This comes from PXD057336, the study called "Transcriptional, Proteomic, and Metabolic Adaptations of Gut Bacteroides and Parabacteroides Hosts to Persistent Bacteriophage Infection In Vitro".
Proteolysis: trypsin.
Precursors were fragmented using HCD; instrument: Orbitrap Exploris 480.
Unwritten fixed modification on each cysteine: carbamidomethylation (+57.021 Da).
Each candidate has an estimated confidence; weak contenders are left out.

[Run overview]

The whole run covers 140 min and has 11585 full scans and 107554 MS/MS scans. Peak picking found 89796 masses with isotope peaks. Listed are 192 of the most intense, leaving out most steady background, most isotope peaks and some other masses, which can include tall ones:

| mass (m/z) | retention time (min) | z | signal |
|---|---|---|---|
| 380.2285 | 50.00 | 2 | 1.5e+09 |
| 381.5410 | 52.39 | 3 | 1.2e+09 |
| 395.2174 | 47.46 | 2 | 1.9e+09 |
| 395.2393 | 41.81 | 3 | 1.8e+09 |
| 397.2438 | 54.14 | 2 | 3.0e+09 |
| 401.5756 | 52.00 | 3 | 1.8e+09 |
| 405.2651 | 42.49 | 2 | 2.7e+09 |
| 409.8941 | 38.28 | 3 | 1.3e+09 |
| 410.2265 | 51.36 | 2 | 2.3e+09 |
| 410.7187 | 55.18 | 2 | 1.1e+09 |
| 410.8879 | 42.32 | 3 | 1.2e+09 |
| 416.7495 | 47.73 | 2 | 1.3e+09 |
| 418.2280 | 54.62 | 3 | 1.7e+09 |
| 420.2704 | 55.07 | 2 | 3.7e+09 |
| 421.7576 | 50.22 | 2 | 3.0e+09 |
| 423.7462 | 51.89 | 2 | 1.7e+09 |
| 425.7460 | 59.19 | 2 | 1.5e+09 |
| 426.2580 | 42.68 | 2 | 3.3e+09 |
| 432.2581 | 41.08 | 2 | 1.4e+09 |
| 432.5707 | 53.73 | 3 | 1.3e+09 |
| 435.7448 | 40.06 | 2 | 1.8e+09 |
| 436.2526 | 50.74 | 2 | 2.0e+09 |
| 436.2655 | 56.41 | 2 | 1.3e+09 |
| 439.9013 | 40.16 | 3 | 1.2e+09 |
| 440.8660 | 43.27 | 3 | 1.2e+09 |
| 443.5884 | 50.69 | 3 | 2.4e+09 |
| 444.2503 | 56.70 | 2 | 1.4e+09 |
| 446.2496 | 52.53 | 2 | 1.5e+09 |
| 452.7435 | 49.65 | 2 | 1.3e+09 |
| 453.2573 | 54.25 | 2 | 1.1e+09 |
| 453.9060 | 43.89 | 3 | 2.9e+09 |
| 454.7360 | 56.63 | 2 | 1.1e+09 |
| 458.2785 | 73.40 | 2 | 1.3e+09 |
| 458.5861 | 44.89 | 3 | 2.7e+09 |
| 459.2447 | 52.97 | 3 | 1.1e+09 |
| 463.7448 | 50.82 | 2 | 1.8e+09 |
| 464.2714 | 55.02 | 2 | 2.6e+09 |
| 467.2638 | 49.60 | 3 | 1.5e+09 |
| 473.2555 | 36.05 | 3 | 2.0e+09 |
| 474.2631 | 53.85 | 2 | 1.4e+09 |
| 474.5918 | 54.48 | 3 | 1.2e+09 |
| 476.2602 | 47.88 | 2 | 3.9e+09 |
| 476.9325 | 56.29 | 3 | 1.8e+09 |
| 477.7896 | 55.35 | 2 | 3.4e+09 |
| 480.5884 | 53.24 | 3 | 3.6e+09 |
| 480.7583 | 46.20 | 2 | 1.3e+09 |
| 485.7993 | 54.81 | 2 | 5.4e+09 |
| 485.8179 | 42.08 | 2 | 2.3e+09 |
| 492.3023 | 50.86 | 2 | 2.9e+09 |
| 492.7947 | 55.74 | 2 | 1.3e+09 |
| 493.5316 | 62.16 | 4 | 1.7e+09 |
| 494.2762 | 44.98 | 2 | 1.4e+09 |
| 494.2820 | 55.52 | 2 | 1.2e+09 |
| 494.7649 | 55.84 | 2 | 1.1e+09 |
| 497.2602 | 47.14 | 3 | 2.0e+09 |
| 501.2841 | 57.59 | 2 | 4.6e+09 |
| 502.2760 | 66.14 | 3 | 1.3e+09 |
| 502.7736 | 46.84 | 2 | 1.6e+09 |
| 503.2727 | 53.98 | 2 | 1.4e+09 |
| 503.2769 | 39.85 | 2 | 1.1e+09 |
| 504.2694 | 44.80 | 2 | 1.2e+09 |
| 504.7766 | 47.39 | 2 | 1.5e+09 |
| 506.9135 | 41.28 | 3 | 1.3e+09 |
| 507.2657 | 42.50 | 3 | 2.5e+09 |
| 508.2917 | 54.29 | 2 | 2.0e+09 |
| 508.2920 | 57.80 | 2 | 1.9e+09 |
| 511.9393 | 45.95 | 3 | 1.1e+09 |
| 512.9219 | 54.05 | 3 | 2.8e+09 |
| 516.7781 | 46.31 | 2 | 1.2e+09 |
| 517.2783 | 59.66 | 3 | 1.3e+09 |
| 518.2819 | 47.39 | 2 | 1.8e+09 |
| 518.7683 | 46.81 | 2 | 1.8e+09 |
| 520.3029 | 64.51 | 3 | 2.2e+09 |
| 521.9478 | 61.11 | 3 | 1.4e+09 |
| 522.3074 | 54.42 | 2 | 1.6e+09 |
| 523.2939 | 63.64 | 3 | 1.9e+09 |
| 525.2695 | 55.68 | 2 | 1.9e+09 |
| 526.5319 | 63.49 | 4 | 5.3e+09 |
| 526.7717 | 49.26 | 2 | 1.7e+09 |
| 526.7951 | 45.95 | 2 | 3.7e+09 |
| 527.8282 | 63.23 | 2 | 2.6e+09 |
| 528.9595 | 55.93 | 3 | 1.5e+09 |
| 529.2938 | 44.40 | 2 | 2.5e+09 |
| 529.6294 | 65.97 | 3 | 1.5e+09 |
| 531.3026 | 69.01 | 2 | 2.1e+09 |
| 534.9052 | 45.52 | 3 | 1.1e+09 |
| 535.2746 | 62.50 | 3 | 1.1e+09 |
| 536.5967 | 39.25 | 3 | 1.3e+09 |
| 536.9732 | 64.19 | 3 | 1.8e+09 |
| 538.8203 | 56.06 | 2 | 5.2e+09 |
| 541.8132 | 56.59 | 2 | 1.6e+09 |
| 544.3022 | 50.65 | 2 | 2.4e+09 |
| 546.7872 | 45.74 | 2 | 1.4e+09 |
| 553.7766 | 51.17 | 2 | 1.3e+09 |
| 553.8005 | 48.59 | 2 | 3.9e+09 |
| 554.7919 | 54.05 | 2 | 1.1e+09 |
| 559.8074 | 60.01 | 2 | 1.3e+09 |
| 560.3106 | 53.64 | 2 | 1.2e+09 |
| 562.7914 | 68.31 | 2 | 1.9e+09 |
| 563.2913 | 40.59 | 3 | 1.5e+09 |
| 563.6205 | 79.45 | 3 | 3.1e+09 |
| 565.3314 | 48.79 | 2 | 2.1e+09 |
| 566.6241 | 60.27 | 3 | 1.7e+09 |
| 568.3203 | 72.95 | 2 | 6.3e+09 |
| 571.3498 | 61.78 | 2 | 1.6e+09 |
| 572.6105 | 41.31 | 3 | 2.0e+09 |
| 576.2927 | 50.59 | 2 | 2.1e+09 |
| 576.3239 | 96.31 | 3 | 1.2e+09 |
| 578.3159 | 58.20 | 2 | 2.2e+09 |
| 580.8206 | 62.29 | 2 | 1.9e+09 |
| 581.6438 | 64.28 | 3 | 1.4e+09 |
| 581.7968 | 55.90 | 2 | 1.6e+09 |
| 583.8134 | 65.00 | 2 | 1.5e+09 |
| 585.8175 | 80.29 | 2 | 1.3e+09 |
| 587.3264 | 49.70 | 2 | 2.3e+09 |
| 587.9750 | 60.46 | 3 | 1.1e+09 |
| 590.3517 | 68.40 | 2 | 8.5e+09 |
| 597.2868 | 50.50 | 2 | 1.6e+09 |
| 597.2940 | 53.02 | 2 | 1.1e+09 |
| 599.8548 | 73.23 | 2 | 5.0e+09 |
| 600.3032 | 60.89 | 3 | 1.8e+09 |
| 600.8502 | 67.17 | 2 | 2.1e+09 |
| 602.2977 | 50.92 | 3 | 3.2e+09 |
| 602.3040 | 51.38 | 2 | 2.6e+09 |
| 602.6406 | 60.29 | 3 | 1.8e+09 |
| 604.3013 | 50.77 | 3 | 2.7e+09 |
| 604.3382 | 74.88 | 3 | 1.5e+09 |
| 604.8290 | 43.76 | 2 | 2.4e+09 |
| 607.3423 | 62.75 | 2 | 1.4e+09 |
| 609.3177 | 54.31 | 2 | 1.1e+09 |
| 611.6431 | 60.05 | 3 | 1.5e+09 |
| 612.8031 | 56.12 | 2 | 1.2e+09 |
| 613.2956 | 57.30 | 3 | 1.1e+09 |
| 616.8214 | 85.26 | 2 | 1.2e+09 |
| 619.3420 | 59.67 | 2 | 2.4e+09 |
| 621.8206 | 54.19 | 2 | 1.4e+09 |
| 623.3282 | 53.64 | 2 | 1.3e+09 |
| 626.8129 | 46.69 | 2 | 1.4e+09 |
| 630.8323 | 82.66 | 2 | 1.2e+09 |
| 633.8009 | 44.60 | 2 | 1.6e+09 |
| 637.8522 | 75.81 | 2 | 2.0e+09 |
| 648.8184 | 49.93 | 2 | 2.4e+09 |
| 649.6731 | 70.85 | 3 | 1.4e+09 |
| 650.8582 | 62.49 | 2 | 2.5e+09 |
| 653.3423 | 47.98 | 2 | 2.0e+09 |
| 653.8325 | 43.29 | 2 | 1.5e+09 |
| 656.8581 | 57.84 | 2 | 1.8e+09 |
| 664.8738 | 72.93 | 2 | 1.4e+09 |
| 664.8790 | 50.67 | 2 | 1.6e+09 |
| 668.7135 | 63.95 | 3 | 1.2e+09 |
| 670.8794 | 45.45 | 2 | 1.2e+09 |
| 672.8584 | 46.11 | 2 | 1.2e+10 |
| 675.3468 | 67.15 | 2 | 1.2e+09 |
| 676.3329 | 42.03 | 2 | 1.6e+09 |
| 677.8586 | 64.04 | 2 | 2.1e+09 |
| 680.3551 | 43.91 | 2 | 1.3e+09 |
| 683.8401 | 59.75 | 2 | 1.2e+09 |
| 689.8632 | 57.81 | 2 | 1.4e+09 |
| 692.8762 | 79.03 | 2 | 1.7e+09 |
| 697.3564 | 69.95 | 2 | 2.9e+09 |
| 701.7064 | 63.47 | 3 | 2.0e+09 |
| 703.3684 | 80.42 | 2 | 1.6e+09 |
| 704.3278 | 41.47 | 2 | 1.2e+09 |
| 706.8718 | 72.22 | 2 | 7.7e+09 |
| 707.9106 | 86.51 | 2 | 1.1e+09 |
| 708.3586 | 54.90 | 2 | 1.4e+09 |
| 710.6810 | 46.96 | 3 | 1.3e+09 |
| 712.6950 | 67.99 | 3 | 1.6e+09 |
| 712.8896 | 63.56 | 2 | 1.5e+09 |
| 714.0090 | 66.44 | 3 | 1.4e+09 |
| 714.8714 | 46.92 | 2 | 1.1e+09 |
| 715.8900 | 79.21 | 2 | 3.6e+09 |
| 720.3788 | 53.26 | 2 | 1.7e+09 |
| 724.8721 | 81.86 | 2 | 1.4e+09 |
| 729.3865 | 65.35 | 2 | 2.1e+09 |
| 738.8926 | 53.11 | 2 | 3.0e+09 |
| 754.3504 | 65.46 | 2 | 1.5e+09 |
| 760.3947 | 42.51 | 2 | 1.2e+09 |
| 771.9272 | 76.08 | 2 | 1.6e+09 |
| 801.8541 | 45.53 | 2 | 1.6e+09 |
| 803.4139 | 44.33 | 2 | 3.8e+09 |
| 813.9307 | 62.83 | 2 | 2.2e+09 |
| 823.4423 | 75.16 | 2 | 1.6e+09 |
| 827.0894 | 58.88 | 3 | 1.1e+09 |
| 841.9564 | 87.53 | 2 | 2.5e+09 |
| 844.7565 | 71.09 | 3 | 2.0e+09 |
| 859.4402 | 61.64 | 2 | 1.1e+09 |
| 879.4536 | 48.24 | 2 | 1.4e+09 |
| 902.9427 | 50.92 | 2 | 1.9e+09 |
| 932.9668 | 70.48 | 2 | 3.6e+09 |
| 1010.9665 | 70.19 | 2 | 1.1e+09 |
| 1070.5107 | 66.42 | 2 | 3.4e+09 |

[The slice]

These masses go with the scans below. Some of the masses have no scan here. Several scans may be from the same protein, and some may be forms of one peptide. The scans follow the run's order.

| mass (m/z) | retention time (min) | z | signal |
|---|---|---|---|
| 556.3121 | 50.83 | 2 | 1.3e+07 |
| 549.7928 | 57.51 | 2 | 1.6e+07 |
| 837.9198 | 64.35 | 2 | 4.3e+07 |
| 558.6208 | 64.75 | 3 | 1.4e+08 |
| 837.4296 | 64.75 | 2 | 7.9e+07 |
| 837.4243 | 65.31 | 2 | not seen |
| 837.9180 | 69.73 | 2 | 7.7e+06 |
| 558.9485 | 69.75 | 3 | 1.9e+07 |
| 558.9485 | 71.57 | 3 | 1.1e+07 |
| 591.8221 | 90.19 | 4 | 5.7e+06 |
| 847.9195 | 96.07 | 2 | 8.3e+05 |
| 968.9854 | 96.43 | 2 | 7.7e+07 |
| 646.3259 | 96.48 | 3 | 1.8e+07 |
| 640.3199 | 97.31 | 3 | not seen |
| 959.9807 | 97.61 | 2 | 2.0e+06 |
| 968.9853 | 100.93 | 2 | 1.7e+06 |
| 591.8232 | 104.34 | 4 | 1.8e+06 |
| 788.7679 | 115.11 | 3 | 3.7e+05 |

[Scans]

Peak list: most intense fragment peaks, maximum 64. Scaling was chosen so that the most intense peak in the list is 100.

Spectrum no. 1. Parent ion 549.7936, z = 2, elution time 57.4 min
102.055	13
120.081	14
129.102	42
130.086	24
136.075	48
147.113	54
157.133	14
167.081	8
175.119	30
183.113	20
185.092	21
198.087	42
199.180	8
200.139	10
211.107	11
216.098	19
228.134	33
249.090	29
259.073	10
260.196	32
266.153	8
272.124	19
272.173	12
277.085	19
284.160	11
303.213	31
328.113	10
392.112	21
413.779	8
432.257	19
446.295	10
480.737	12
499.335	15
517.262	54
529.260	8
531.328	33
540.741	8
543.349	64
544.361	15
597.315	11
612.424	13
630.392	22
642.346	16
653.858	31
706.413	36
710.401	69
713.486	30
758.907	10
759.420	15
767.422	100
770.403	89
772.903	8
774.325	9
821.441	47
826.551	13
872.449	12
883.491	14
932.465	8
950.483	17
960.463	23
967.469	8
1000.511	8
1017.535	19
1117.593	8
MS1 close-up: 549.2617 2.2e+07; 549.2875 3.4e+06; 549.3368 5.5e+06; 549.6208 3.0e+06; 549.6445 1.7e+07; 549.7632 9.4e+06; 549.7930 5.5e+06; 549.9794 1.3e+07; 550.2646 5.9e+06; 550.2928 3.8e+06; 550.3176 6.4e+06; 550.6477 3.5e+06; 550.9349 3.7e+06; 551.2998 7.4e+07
Possible sequences:
- GSALGALN(-nh3)GVEK [0.35]
- something else [0.65]
Protein: Elongation factor Tu (tuf, A0A3E4L1Y0, Bacteroides intestinalis), if the peptide is right
Annotation:
| m/z | ion |
|---|---|
| 102.06 | immonium E |
| 129.10 | y1-18 |
| 130.09 | y1-17 |
| 147.11 | y1 |
| 198.09 | b3-18 |
| 216.10 | b3 |
| 529.26 | y5 |
| 642.35 | y6 |
| 770.40 | y8 |
| 883.49 | y9 |

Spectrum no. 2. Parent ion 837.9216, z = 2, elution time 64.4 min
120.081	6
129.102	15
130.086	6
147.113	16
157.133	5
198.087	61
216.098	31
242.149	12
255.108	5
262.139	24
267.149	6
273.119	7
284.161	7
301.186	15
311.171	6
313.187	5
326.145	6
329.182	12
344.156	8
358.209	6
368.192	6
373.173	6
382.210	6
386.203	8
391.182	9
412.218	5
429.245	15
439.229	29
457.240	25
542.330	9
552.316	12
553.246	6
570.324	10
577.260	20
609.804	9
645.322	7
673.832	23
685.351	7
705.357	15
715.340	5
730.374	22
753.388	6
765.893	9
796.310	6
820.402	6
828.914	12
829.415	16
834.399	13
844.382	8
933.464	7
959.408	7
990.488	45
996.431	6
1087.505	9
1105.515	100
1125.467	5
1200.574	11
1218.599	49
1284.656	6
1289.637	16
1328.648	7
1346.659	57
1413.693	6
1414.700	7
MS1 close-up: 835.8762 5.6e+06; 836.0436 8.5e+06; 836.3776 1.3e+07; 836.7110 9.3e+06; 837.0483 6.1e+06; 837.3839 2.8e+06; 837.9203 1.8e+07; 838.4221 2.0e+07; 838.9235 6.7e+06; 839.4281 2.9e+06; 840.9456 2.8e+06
Possible sequences:
- GSALGALN(deam)GVEKWEDK [0.99]
Protein: Elongation factor Tu (tuf, A0A3E4L1Y0, Bacteroides intestinalis)
Annotation:
| m/z | ion |
|---|---|
| 129.10 | y1-18 |
| 130.09 | y1-17 |
| 147.11 | y1 |
| 198.09 | b3-18 |
| 216.10 | b3 |
| 242.15 | int. ALG |
| 262.14 | y2 |
| 301.19 | a4 |
| 311.17 | b4-18 |
| 313.19 | int. ALGA |
| 329.18 | b4 |
| 358.21 | a5 |
| 368.19 | b5-18 |
| 373.17 | y3-18 |
| 386.20 | b5 |
| 391.18 | y3 |
| 429.25 | a6 |
| 439.23 | b6-18 |
| 457.24 | b6 |
| 542.33 | a7 |
| 552.32 | b7-18 |
| 570.32 | b7 |
| 577.26 | y4 |
| 609.80 | y10^2 |
| 645.32 | y11^2 |
| 673.83 | y12^2 |
| 685.35 | b8 |
| 705.36 | y5 |
| 730.37 | y13^2 |
| 765.89 | y14^2 |
| 828.91 | precursor-18^2 |
| 829.42 | precursor-18^2 isotope |
| 834.40 | y6 |
| 933.46 | y7 |
| 990.49 | y8 |
| 1087.51 | y9-18 |
| 1105.52 | y9 |
| 1218.60 | y10 |
| 1284.66 | b13 |
| 1289.64 | y11 |
| 1328.65 | y12-18 |
| 1346.66 | y12 |
| 1413.69 | b14 |
| 1414.70 | b14 isotope |

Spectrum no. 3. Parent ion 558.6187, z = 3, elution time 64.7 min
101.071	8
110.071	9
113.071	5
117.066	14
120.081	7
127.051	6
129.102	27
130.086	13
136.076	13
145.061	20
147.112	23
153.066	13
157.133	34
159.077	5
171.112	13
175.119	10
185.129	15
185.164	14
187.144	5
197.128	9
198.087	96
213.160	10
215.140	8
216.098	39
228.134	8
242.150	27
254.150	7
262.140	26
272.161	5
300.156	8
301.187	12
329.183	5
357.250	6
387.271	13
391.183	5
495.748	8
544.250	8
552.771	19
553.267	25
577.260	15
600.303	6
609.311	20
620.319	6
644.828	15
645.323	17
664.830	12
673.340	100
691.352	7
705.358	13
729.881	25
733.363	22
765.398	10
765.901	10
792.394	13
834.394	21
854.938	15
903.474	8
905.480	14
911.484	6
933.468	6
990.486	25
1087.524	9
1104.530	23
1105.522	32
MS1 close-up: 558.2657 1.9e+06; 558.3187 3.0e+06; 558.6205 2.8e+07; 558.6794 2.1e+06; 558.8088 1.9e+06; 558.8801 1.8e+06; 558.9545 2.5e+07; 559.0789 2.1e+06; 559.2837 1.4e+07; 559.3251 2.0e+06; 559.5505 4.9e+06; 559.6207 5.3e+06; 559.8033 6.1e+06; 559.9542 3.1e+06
Against scan 2, the neutral mass is about 0.99 Da lighter. Recurring here: scan 2's y1, y2, y3, y4, y5, y6, y7 and y8. Shifted by that mass, divided by the ion's charge: that scan's y9 to 1104.53, y10^2 to 609.31, y11^2 to 644.83, y12^2 to 673.34, y13^2 to 729.88.
Possible sequences:
- GSALGALNGVEKWEDK [0.99]
Protein: Elongation factor Tu (tuf, A0A3E4L1Y0, Bacteroides intestinalis)
Annotation:
| m/z | ion |
|---|---|
| 117.07 | a2 |
| 127.05 | b2-18 |
| 129.10 | y1-18 |
| 130.09 | y1-17 |
| 145.06 | b2 |
| 147.11 | y1 |
| 157.13 | int. AL-28 |
| 159.08 | int. SA |
| 171.11 | int. LG |
| 185.13 | int. AL |
| 198.09 | b3-18 |
| 216.10 | b3 |
| 228.13 | int. LN |
| 242.15 | int. ALG |
| 254.15 | int. SAL-18 |
| 262.14 | y2 |
| 272.16 | int. SAL |
| 301.19 | a4 |
| 329.18 | b4 |
| 391.18 | y3 |
| 495.75 | y8^2 |
| 552.77 | y9^2 |
| 577.26 | y4 |
| 600.30 | y10-18^2 |
| 609.31 | y10^2 |
| 644.83 | y11^2 |
| 645.32 | y11^2 isotope |
| 664.83 | y12-17^2 |
| 673.34 | y12^2 |
| 705.36 | y5 |
| 729.88 | y13^2 |
| 765.40 | y14^2 |
| 765.90 | y14^2 isotope |
| 834.39 | y6 |
| 933.47 | y7 |
| 990.49 | y8 |
| 1104.53 | y9 |

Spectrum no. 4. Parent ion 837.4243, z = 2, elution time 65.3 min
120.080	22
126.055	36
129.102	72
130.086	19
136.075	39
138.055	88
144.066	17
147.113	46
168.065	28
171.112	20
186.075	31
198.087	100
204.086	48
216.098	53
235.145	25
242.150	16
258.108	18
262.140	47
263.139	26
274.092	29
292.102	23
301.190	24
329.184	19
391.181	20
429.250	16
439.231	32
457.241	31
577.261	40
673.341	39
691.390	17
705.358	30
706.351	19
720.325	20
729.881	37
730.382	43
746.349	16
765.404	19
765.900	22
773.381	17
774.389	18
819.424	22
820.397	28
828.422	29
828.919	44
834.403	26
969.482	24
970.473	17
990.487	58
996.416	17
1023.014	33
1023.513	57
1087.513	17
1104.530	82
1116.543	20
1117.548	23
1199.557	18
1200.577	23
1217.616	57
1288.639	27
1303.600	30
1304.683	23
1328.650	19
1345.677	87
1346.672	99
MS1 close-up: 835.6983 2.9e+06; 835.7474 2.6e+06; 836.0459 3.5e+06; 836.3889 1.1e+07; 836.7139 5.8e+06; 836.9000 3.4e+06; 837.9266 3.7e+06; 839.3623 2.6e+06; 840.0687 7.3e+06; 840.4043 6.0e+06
The same neutral mass as scan 3, at another charge. The peaks in common include scan 3's y4, y5, y6, y8, y9, y12^2, y13^2 and y14^2.
Possible sequences:
- GSALGALNGVEKWEDK [0.99]
Protein: Elongation factor Tu (tuf, A0A3E4L1Y0, Bacteroides intestinalis)
Annotation:
| m/z | ion |
|---|---|
| 129.10 | y1-18 |
| 130.09 | y1-17 |
| 147.11 | y1 |
| 171.11 | int. LG |
| 198.09 | b3-18 |
| 216.10 | b3 |
| 242.15 | int. ALG |
| 262.14 | y2 |
| 301.19 | a4 |
| 329.18 | b4 |
| 391.18 | y3 |
| 439.23 | b6-18 |
| 457.24 | b6 |
| 577.26 | y4 |
| 673.34 | y12^2 |
| 705.36 | y5 |
| 729.88 | y13^2 |
| 730.38 | y13^2 isotope |
| 765.40 | y14^2 |
| 765.90 | y14^2 isotope |
| 828.42 | precursor-18^2 |
| 828.92 | precursor-17^2 |
| 834.40 | y6 |
| 990.49 | y8 |
| 1087.51 | y9-17 |
| 1104.53 | y9 |
| 1200.58 | y10-17 |
| 1217.62 | y10 |
| 1288.64 | y11 |
| 1328.65 | y12-17 |
| 1345.68 | y12 |
| 1346.67 | y12 isotope |

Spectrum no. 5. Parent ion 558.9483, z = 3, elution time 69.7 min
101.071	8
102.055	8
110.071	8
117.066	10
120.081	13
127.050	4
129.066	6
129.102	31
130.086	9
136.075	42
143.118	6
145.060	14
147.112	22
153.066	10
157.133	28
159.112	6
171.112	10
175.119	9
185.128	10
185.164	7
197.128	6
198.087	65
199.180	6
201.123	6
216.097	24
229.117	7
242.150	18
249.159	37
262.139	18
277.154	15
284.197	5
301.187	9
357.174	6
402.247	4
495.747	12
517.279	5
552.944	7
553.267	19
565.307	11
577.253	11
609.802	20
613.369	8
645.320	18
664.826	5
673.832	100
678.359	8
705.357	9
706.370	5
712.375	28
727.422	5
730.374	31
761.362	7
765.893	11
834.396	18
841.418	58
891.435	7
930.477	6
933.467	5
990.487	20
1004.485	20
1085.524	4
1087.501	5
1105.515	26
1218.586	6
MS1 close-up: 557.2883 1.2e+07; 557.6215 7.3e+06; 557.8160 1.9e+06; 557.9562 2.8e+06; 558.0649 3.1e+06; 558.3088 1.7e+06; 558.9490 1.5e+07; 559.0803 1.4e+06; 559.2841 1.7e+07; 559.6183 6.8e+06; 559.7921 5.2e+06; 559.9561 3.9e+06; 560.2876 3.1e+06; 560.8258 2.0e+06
The same neutral mass as scan 2, in a different charge state, but 5 min later. The peaks in common include that scan's y7, y8, y9, y10^2, y11^2, y12^2, y13^2 and y14^2.
Possible sequences:
- GSALGALN(deam)GVEKWEDK [0.99]
Protein: Elongation factor Tu (tuf, A0A3E4L1Y0, Bacteroides intestinalis)
Annotation:
| m/z | ion |
|---|---|
| 101.07 | int. GA-28 |
| 102.06 | immonium E |
| 117.07 | a2 |
| 127.05 | b2-18 |
| 129.07 | int. GA |
| 129.10 | y1-18 |
| 130.09 | y1-17 |
| 143.12 | int. LG-28 |
| 145.06 | b2 |
| 147.11 | y1 |
| 157.13 | int. AL-28 |
| 171.11 | int. LG |
| 185.13 | int. AL |
| 198.09 | b3-18 |
| 201.12 | int. LN(deam)-28 |
| 216.10 | b3 |
| 229.12 | int. LN(deam) |
| 242.15 | int. ALG |
| 262.14 | y2 |
| 357.17 | int. GALN(deam) |
| 495.75 | y8^2 |
| 552.94 | precursor-18^3 |
| 609.80 | y10^2 |
| 645.32 | y11^2 |
| 664.83 | y12-18^2 |
| 673.83 | y12^2 |
| 705.36 | y5 |
| 730.37 | y13^2 |
| 765.89 | y14^2 |
| 834.40 | y6 |
| 933.47 | y7 |
| 990.49 | y8 |
| 1087.50 | y9-18 |
| 1105.52 | y9 |

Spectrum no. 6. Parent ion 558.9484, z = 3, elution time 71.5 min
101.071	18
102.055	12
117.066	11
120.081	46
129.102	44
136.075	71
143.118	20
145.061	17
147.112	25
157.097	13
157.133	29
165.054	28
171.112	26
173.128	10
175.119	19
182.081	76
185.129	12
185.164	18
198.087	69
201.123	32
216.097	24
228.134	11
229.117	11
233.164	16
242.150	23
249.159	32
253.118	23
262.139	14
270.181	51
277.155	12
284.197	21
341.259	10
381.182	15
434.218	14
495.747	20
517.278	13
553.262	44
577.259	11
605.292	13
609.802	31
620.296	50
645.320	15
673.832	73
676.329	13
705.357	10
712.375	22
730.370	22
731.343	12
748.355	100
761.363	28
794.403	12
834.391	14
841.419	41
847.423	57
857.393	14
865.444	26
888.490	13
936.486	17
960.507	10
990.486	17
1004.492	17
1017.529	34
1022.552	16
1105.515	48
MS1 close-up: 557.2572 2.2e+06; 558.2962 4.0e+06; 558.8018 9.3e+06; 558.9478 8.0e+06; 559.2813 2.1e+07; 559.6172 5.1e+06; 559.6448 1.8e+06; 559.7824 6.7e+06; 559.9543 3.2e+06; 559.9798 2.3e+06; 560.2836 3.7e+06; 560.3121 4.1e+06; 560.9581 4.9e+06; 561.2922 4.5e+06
Same precursor as scan 5, but 2 min later. Recurring here: that scan's y6, y8, y8^2, y9, y10^2, y11^2, y12^2 and y13^2.
Possible sequences:
- GSALGALN(deam)GVEKWEDK [0.99]
Protein: Elongation factor Tu (tuf, A0A3E4L1Y0, Bacteroides intestinalis)
Annotation:
| m/z | ion |
|---|---|
| 102.06 | immonium E |
| 117.07 | a2 |
| 129.10 | y1-18 |
| 145.06 | b2 |
| 147.11 | y1 |
| 198.09 | b3-18 |
| 216.10 | b3 |
| 242.15 | int. ALG |
| 262.14 | y2 |
| 495.75 | y8^2 |
| 553.26 | y9^2 |
| 577.26 | y4 |
| 609.80 | y10^2 |
| 645.32 | y11^2 |
| 673.83 | y12^2 |
| 705.36 | y5 |
| 730.37 | y13^2 |
| 834.39 | y6 |
| 990.49 | y8 |
| 1105.52 | y9 |

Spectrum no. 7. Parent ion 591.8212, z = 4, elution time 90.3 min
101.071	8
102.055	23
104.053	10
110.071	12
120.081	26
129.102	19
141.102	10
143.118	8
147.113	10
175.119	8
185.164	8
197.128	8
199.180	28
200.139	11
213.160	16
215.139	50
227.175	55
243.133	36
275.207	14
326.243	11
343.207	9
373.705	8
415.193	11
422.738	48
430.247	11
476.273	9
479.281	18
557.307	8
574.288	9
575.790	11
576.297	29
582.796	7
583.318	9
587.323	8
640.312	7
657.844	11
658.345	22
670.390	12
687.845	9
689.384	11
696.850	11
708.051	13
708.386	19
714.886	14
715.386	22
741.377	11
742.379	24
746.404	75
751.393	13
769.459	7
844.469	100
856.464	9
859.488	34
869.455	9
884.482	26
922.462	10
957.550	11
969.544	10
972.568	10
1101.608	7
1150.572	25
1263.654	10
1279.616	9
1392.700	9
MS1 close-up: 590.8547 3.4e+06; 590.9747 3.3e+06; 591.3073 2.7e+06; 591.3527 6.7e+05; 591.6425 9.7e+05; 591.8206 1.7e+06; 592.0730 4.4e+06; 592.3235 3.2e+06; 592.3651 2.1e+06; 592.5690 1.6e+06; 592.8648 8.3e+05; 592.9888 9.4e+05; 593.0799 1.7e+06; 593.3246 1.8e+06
Possible sequences:
- IETGIIHVGDEVEILGLGEDKK [0.90]
- IETGVIHVGDEIEILGLGEDKK [0.10]
Protein: Elongation factor Tu (tuf, A0A3E4L1Y0, Bacteroides intestinalis)
Annotation (first sequence):
| m/z | ion |
|---|---|
| 102.06 | immonium E |
| 110.07 | immonium H |
| 129.10 | y1-18 |
| 147.11 | y1 |
| 215.14 | a2 |
| 243.13 | b2 |
| 275.21 | y2 |
| 373.71 | y7^2 |
| 430.25 | y8^2 |
| 576.30 | y5 |
| 582.80 | b11^2 |
| 587.32 | precursor-18^4 |
| 687.85 | b13-18^2 |
| 689.38 | y6 |
| 696.85 | b13^2 |
| 708.05 | y20^3 |
| 708.39 | y20^3 isotope |
| 742.38 | y14-18^2 |
| 746.40 | y7 |
| 751.39 | y14^2 |
| 859.49 | y8 |
| 869.46 | y16^2 |
| 972.57 | y9 |
| 1101.61 | y10 |
| 1263.65 | b12 |
| 1392.70 | b13 |

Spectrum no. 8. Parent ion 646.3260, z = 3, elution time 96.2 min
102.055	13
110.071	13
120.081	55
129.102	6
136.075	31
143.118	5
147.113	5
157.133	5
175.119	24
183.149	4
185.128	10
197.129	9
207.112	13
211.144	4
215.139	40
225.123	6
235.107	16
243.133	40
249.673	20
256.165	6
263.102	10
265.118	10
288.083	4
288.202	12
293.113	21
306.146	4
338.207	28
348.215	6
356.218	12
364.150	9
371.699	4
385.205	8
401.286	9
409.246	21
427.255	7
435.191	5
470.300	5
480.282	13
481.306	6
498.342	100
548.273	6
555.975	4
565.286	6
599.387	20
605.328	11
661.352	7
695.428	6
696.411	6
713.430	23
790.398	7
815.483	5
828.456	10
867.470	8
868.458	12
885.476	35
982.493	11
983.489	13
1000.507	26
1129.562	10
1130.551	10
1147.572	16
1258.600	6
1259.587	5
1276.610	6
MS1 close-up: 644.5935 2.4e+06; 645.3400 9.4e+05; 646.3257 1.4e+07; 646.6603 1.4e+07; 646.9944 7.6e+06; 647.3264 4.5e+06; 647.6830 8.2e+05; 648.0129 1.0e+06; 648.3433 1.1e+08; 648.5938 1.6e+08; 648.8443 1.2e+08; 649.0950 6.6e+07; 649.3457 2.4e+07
Possible sequences:
- ELLAAYEFDGDNTPIIR [0.99]
Protein: Elongation factor Tu (tuf, A0A3E4L1Y0, Bacteroides intestinalis)
Annotation:
| m/z | ion |
|---|---|
| 102.06 | a1 |
| 120.08 | immonium F |
| 136.08 | immonium Y |
| 157.13 | int. LA-28 |
| 175.12 | y1 |
| 183.15 | int. PI-28 |
| 185.13 | int. LA |
| 207.11 | int. AY-28 |
| 211.14 | int. PI |
| 215.14 | a2 |
| 225.12 | b2-18 |
| 235.11 | int. AY |
| 243.13 | b2 |
| 249.67 | y4^2 |
| 256.17 | int. LAA |
| 263.10 | int. FD |
| 265.12 | int. YE-28 |
| 288.08 | int. DGD |
| 288.20 | y2 |
| 293.11 | int. YE |
| 306.15 | int. AAY |
| 338.21 | b3-18 |
| 348.22 | y6-18^2 |
| 356.22 | b3 |
| 364.15 | int. AYE |
| 401.29 | y3 |
| 409.25 | b4-18 |
| 427.26 | b4 |
| 480.28 | b5-18 |
| 498.34 | y4 |
| 565.29 | y10-18^2 |
| 599.39 | y5 |
| 661.35 | b6 |
| 713.43 | y6 |
| 790.40 | b7 |
| 828.46 | y7 |
| 867.47 | y8-18 |
| 868.46 | y8-17 |
| 885.48 | y8 |
| 982.49 | y9-18 |
| 983.49 | y9-18 isotope |
| 1000.51 | y9 |
| 1129.56 | y10-18 |
| 1130.55 | y10-17 |
| 1147.57 | y10 |
| 1258.60 | y11-18 |
| 1259.59 | y11-17 |
| 1276.61 | y11 |

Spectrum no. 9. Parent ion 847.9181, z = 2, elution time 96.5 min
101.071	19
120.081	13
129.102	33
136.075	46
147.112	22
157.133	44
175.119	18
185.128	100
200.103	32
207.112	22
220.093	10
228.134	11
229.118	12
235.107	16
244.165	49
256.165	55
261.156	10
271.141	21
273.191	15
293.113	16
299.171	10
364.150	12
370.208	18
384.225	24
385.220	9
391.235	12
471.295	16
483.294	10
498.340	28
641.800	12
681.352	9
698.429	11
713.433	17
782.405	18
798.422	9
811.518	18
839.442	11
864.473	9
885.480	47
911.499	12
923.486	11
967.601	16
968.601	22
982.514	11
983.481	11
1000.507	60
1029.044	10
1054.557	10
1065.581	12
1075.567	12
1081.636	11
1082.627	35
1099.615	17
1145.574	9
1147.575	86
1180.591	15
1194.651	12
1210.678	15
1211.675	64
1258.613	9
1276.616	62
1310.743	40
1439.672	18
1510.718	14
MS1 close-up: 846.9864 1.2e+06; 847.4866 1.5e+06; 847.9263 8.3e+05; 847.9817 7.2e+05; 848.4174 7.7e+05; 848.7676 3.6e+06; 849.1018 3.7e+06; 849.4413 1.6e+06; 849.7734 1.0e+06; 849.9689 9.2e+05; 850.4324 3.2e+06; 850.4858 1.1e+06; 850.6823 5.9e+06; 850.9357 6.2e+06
Compared with scan 8, the neutral mass is about 242.13 Da lighter. The peaks in common include scan 8's y1, y4, y6, y8, y9, y10 and y11.
Possible sequences:
- LAAYEFDGDNTPIIR [0.99]
Protein: Elongation factor Tu (tuf, A0A3E4L1Y0, Bacteroides intestinalis)
Annotation:
| m/z | ion |
|---|---|
| 120.08 | immonium F |
| 136.08 | immonium Y |
| 157.13 | a2 |
| 175.12 | y1 |
| 185.13 | b2 |
| 207.11 | int. AY-28 |
| 235.11 | int. AY |
| 256.17 | b3 |
| 293.11 | int. YE |
| 364.15 | int. AYE |
| 498.34 | y4 |
| 713.43 | y6 |
| 885.48 | y8 |
| 983.48 | y9-17 |
| 1000.51 | y9 |
| 1147.58 | y10 |
| 1258.61 | y11-18 |
| 1276.62 | y11 |
| 1439.67 | y12 |
| 1510.72 | y13 |

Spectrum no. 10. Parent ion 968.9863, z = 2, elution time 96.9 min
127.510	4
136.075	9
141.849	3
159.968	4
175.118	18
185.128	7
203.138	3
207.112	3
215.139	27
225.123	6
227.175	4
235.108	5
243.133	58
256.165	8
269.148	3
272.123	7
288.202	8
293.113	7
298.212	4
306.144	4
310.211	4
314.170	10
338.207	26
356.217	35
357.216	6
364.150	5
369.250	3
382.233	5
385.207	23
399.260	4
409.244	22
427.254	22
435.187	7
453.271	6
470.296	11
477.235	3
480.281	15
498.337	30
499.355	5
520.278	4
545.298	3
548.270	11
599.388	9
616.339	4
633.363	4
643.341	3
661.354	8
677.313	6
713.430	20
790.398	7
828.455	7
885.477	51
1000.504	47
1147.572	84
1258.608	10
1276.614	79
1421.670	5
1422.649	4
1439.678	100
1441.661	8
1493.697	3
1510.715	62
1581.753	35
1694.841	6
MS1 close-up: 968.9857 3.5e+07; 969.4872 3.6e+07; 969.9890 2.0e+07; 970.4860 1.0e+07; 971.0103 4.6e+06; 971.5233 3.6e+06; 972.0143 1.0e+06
The same neutral mass as scan 8, at another charge. Shared peaks include that scan's y4, y5, y6, y7, y8, y9, y10 and y11.
Possible sequences:
- ELLAAYEFDGDNTPIIR [0.99]
Protein: Elongation factor Tu (tuf, A0A3E4L1Y0, Bacteroides intestinalis)
Annotation:
| m/z | ion |
|---|---|
| 136.08 | immonium Y |
| 175.12 | y1 |
| 185.13 | int. LA |
| 207.11 | int. AY-28 |
| 215.14 | a2 |
| 225.12 | b2-18 |
| 227.18 | int. LL |
| 235.11 | int. AY |
| 243.13 | b2 |
| 256.17 | int. LAA |
| 288.20 | y2 |
| 293.11 | int. YE |
| 298.21 | int. LLA |
| 306.14 | int. AAY |
| 338.21 | b3-18 |
| 356.22 | b3 |
| 364.15 | int. AYE |
| 369.25 | int. LLAA |
| 399.26 | a4 |
| 409.24 | b4-18 |
| 427.25 | b4 |
| 435.19 | int. AAYE |
| 480.28 | b5-18 |
| 498.34 | y4 |
| 599.39 | y5 |
| 633.36 | a6 |
| 643.34 | b6-18 |
| 661.35 | b6 |
| 713.43 | y6 |
| 790.40 | b7 |
| 828.46 | y7 |
| 885.48 | y8 |
| 1000.50 | y9 |
| 1147.57 | y10 |
| 1258.61 | y11-18 |
| 1276.61 | y11 |
| 1421.67 | y12-18 |
| 1422.65 | y12-17 |
| 1439.68 | y12 |
| 1493.70 | y13-17 |
| 1510.72 | y13 |
| 1581.75 | y14 |
| 1694.84 | y15 |

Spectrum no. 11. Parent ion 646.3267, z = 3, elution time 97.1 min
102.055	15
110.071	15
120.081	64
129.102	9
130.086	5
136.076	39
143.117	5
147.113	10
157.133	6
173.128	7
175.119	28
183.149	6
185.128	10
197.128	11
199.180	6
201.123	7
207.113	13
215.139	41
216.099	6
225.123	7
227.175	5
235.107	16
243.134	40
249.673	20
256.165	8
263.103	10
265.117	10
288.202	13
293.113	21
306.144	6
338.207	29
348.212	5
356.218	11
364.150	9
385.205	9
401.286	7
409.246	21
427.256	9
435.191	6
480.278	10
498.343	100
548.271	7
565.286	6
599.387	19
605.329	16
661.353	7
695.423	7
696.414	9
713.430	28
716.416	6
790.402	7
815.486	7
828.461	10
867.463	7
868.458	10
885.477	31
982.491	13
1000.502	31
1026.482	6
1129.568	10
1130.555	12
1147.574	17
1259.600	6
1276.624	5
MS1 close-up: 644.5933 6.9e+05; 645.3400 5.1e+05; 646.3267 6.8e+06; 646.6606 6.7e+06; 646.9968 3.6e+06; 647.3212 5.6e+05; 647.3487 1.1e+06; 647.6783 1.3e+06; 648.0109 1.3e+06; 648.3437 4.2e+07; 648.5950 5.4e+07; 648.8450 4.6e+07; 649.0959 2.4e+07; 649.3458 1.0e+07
The same neutral mass as scan 10, at another charge and at about the same time. Shared peaks include scan 10's y4, y5, y6, y7, y8, y9, y10 and y11.
Possible sequences:
- ELLAAYEFDGDNTPIIR [0.99]
Protein: Elongation factor Tu (tuf, A0A3E4L1Y0, Bacteroides intestinalis)
Annotation:
| m/z | ion |
|---|---|
| 102.06 | a1 |
| 120.08 | immonium F |
| 136.08 | immonium Y |
| 157.13 | int. LA-28 |
| 175.12 | y1 |
| 185.13 | int. LA |
| 199.18 | int. LL-28 |
| 207.11 | int. AY-28 |
| 215.14 | a2 |
| 216.10 | int. NT |
| 225.12 | b2-18 |
| 227.18 | int. LL |
| 235.11 | int. AY |
| 243.13 | b2 |
| 249.67 | y4^2 |
| 256.17 | int. LAA |
| 263.10 | int. FD |
| 265.12 | int. YE-28 |
| 288.20 | y2 |
| 293.11 | int. YE |
| 306.14 | int. AAY |
| 338.21 | b3-18 |
| 348.21 | y6-18^2 |
| 356.22 | b3 |
| 364.15 | int. AYE |
| 401.29 | y3 |
| 409.25 | b4-18 |
| 427.26 | b4 |
| 480.28 | b5-18 |
| 498.34 | y4 |
| 565.29 | y10-18^2 |
| 599.39 | y5 |
| 661.35 | b6 |
| 695.42 | y6-18 |
| 713.43 | y6 |
| 790.40 | b7 |
| 828.46 | y7 |
| 867.46 | y8-18 |
| 868.46 | y8-17 |
| 885.48 | y8 |
| 982.49 | y9-18 |
| 1000.50 | y9 |
| 1129.57 | y10-18 |
| 1130.56 | y10-17 |
| 1147.57 | y10 |
| 1259.60 | y11-17 |
| 1276.62 | y11 |

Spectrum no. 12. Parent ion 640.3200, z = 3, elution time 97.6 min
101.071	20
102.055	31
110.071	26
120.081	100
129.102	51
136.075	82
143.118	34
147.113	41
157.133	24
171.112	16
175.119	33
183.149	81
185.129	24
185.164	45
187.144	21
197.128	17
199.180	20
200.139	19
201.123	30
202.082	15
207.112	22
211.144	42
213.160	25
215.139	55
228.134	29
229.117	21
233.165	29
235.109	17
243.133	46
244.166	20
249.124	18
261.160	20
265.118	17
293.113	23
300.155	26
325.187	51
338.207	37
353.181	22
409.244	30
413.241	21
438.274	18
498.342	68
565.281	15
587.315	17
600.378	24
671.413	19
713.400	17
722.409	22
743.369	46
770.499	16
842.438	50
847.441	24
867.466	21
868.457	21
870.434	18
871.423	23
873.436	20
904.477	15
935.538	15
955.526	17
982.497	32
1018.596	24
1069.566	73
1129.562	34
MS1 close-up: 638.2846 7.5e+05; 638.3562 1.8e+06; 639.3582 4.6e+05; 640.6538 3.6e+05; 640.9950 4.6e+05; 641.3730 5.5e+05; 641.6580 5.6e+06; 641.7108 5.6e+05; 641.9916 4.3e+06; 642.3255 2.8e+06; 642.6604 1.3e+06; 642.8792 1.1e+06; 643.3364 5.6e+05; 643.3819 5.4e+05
Possible sequences:
- ELLAAYEFDGD(-h2o)NTPIIR [0.20]
- ELLAAYEFDGDNT(-h2o)PIIR [0.20]
- something else [0.60]
Protein: Elongation factor Tu (tuf, A0A3E4L1Y0, Bacteroides intestinalis), if the peptide is right
Annotation (first sequence):
| m/z | ion |
|---|---|
| 102.06 | a1 |
| 120.08 | immonium F |
| 136.08 | immonium Y |
| 175.12 | y1 |
| 215.14 | a2 |
| 243.13 | b2 |
| 338.21 | b3-18 |
| 409.24 | b4-18 |
| 498.34 | y4 |
| 565.28 | y10^2 |
| 867.47 | y8 |
| 982.50 | y9 |
| 1129.56 | y10 |

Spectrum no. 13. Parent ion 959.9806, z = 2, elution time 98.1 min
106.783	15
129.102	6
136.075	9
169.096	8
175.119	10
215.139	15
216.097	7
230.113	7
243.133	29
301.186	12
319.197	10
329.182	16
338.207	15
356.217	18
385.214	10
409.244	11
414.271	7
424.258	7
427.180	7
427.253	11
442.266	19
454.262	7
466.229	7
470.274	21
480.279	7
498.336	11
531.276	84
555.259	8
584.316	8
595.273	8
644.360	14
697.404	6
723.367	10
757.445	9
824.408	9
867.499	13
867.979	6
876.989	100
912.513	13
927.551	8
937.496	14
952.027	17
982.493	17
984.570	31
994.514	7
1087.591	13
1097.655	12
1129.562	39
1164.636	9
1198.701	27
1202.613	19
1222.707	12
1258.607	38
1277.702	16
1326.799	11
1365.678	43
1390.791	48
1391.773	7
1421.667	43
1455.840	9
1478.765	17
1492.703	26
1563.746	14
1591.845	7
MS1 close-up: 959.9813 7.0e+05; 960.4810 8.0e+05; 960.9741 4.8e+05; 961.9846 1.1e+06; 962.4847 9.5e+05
Possible sequences:
- ELLAAYEFDGD(-h2o)NTPIIR [0.30]
- ELLAAYEFDGDNT(-h2o)PIIR [0.30]
- ELLAAYEFD(-h2o)GDNTPIIR [0.25]
Protein: Elongation factor Tu (tuf, A0A3E4L1Y0, Bacteroides intestinalis)
Annotation (first sequence):
| m/z | ion |
|---|---|
| 136.08 | immonium Y |
| 175.12 | y1 |
| 215.14 | a2 |
| 243.13 | b2 |
| 338.21 | b3-18 |
| 356.22 | b3 |
| 409.24 | b4-18 |
| 427.25 | b4 |
| 480.28 | b5-18 |
| 498.34 | y4 |
| 982.49 | y9 |
| 1129.56 | y10 |
| 1258.61 | y11 |
| 1421.67 | y12 |
| 1492.70 | y13 |
| 1563.75 | y14 |

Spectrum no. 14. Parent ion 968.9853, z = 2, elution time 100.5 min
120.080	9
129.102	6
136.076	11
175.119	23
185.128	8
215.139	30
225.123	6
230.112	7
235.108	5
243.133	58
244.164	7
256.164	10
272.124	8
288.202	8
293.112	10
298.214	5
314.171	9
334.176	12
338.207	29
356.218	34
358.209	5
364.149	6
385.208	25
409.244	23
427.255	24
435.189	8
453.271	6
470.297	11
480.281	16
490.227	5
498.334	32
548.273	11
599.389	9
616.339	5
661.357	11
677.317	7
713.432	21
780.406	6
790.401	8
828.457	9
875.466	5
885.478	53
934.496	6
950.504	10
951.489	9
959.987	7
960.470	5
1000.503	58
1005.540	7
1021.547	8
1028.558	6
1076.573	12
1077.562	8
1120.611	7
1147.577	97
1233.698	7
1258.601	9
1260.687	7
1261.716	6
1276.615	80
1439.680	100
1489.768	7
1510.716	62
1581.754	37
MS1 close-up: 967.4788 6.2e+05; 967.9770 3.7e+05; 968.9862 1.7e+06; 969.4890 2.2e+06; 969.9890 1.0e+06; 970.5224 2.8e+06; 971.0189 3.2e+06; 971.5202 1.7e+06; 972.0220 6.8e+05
The same neutral mass as scan 8, in a different charge state, but 4 min later. Recurring here: scan 8's y2, y5, y6, y7, y8, y9, y10 and y11.
Possible sequences:
- ELLAAYEFDGDNTPIIR [0.99]
Protein: Elongation factor Tu (tuf, A0A3E4L1Y0, Bacteroides intestinalis)
Annotation:
| m/z | ion |
|---|---|
| 120.08 | immonium F |
| 136.08 | immonium Y |
| 175.12 | y1 |
| 185.13 | int. LA |
| 215.14 | a2 |
| 225.12 | b2-18 |
| 235.11 | int. AY |
| 243.13 | b2 |
| 256.16 | int. LAA |
| 288.20 | y2 |
| 293.11 | int. YE |
| 298.21 | int. LLA |
| 338.21 | b3-18 |
| 356.22 | b3 |
| 364.15 | int. AYE |
| 409.24 | b4-18 |
| 427.26 | b4 |
| 435.19 | int. AAYE |
| 480.28 | b5-18 |
| 599.39 | y5 |
| 661.36 | b6 |
| 713.43 | y6 |
| 790.40 | b7 |
| 828.46 | y7 |
| 885.48 | y8 |
| 959.99 | precursor-18^2 |
| 960.47 | precursor-17^2 |
| 1000.50 | y9 |
| 1147.58 | y10 |
| 1258.60 | y11-18 |
| 1276.62 | y11 |
| 1439.68 | y12 |
| 1510.72 | y13 |
| 1581.75 | y14 |

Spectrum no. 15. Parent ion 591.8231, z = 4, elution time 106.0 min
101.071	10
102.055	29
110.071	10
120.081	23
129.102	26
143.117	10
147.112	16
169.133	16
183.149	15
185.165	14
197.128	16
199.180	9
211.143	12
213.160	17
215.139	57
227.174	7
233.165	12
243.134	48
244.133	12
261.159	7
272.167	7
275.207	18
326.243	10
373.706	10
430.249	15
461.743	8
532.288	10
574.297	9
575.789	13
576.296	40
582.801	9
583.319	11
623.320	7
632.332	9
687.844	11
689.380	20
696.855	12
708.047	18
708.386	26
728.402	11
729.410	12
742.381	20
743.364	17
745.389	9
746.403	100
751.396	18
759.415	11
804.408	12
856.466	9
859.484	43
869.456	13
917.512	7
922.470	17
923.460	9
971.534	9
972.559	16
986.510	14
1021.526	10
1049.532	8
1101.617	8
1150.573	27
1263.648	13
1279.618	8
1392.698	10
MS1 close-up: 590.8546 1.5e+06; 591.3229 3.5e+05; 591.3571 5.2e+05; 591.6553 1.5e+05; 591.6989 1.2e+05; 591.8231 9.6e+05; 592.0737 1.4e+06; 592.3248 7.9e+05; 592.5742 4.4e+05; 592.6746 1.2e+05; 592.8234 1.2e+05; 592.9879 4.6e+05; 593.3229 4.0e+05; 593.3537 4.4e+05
Possible sequences:
- IETGVIHVGDEIEILGLGEDKK [0.55]
- IETGIIHVGDEVEILGLGEDKK [0.35]
Protein: a variant or close relative of Elongation factor Tu (tuf, A0A3E4L1Y0, Bacteroides intestinalis), if the peptide is right
Annotation (first sequence):
| m/z | ion |
|---|---|
| 102.06 | immonium E |
| 110.07 | immonium H |
| 129.10 | y1-18 |
| 147.11 | y1 |
| 185.17 | int. VI-28 |
| 199.18 | int. IL-28 |
| 213.16 | int. VI |
| 215.14 | a2 |
| 227.17 | int. IL |
| 243.13 | b2 |
| 275.21 | y2 |
| 373.71 | y7^2 |
| 430.25 | y8^2 |
| 575.79 | b11^2 |
| 576.30 | y5 |
| 623.32 | b12-18^2 |
| 632.33 | b12^2 |
| 687.84 | b13-18^2 |
| 689.38 | y6 |
| 696.86 | b13^2 |
| 708.05 | y20^3 |
| 708.39 | y20^3 isotope |
| 728.40 | y7-18 |
| 746.40 | y7 |
| 859.48 | y8 |
| 972.56 | y9 |
| 1021.53 | b10 |
| 1101.62 | y10 |
| 1150.57 | b11 |
| 1263.65 | b12 |
| 1392.70 | b13 |

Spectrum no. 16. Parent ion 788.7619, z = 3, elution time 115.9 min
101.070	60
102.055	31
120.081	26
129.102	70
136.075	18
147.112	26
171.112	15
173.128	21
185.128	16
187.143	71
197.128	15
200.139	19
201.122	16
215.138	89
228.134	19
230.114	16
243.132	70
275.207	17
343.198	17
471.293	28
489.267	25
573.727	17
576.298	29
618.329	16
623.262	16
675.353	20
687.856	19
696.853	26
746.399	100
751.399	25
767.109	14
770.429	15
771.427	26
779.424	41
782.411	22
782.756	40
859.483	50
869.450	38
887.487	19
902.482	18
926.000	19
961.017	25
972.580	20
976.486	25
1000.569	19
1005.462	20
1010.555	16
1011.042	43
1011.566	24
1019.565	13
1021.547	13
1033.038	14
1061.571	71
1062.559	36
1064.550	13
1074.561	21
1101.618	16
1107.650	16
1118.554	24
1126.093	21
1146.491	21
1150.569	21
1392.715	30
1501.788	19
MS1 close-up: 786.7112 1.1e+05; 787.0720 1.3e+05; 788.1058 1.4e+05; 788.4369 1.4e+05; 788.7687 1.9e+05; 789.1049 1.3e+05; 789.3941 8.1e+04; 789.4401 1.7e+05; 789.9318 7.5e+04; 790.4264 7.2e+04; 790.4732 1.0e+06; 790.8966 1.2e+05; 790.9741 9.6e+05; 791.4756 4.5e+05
The same neutral mass as scan 7, in a different charge state, but 26 min later. Recurring here: scan 7's y2, y5, y7, y8, y9, y10, y14^2 and y16^2.
Possible sequences:
- IETGIIHVGDEVEILGLGEDKK [0.95]
Protein: Elongation factor Tu (tuf, A0A3E4L1Y0, Bacteroides intestinalis)
Annotation:
| m/z | ion |
|---|---|
| 102.06 | immonium E |
| 129.10 | y1-18 |
| 147.11 | y1 |
| 171.11 | int. GI |
| 215.14 | a2 |
| 228.13 | int. GLG |
| 243.13 | b2 |
| 275.21 | y2 |
| 576.30 | y5 |
| 687.86 | b13-18^2 |
| 696.85 | b13^2 |
| 746.40 | y7 |
| 751.40 | y14^2 |
| 782.76 | precursor-18^3 |
| 859.48 | y8 |
| 869.45 | y16^2 |
| 926.00 | y17^2 |
| 972.58 | y9 |
| 1011.04 | y19^2 |
| 1061.57 | y20^2 |
| 1101.62 | y10 |
| 1126.09 | y21^2 |
| 1392.72 | b13 |
| 1501.79 | y14 |

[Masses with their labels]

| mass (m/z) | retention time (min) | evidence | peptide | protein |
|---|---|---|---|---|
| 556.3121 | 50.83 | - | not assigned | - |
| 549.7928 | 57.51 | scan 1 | GSALGALN(-nh3)GVEK (only a guess) | tuf, if the peptide is right |
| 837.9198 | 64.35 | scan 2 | GSALGALN(deam)GVEKWEDK | tuf |
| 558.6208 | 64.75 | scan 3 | GSALGALNGVEKWEDK | tuf |
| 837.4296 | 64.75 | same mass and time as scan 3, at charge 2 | GSALGALNGVEKWEDK | tuf |
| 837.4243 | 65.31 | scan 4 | GSALGALNGVEKWEDK | tuf |
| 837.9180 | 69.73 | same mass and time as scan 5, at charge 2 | GSALGALN(deam)GVEKWEDK | tuf |
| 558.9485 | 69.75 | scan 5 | GSALGALN(deam)GVEKWEDK | tuf |
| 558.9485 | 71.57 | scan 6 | GSALGALN(deam)GVEKWEDK | tuf |
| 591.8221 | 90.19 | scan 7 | IETGIIHVGDEVEILGLGEDKK | tuf |
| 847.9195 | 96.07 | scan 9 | LAAYEFDGDNTPIIR | tuf |
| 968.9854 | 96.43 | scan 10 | ELLAAYEFDGDNTPIIR | tuf |
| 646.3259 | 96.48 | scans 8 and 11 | ELLAAYEFDGDNTPIIR | tuf |
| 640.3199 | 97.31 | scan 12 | ELLAAYEFDGD(-h2o)NTPIIR (only a guess) | tuf, if the peptide is right |
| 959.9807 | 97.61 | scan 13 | ELLAAYEFDGD(-h2o)NTPIIR (site uncertain) | tuf |
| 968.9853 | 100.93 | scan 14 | ELLAAYEFDGDNTPIIR | tuf |
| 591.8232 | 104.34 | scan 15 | IETGVIHVGDEIEILGLGEDKK (uncertain) | a variant or close relative of tuf, if the peptide is right |
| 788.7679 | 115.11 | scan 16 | IETGIIHVGDEVEILGLGEDKK | tuf |

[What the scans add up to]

- Scans 2, 3, 4, 5, 6, 7, 8, 9, 10, 11, 13, 14 and 16: 4 peptides of Elongation factor Tu (tuf, A0A3E4L1Y0, Bacteroides intestinalis). These scans cover residues 156-188 and 232-253 of its 394 residues. Scans 1, 12 and 15 may belong here too.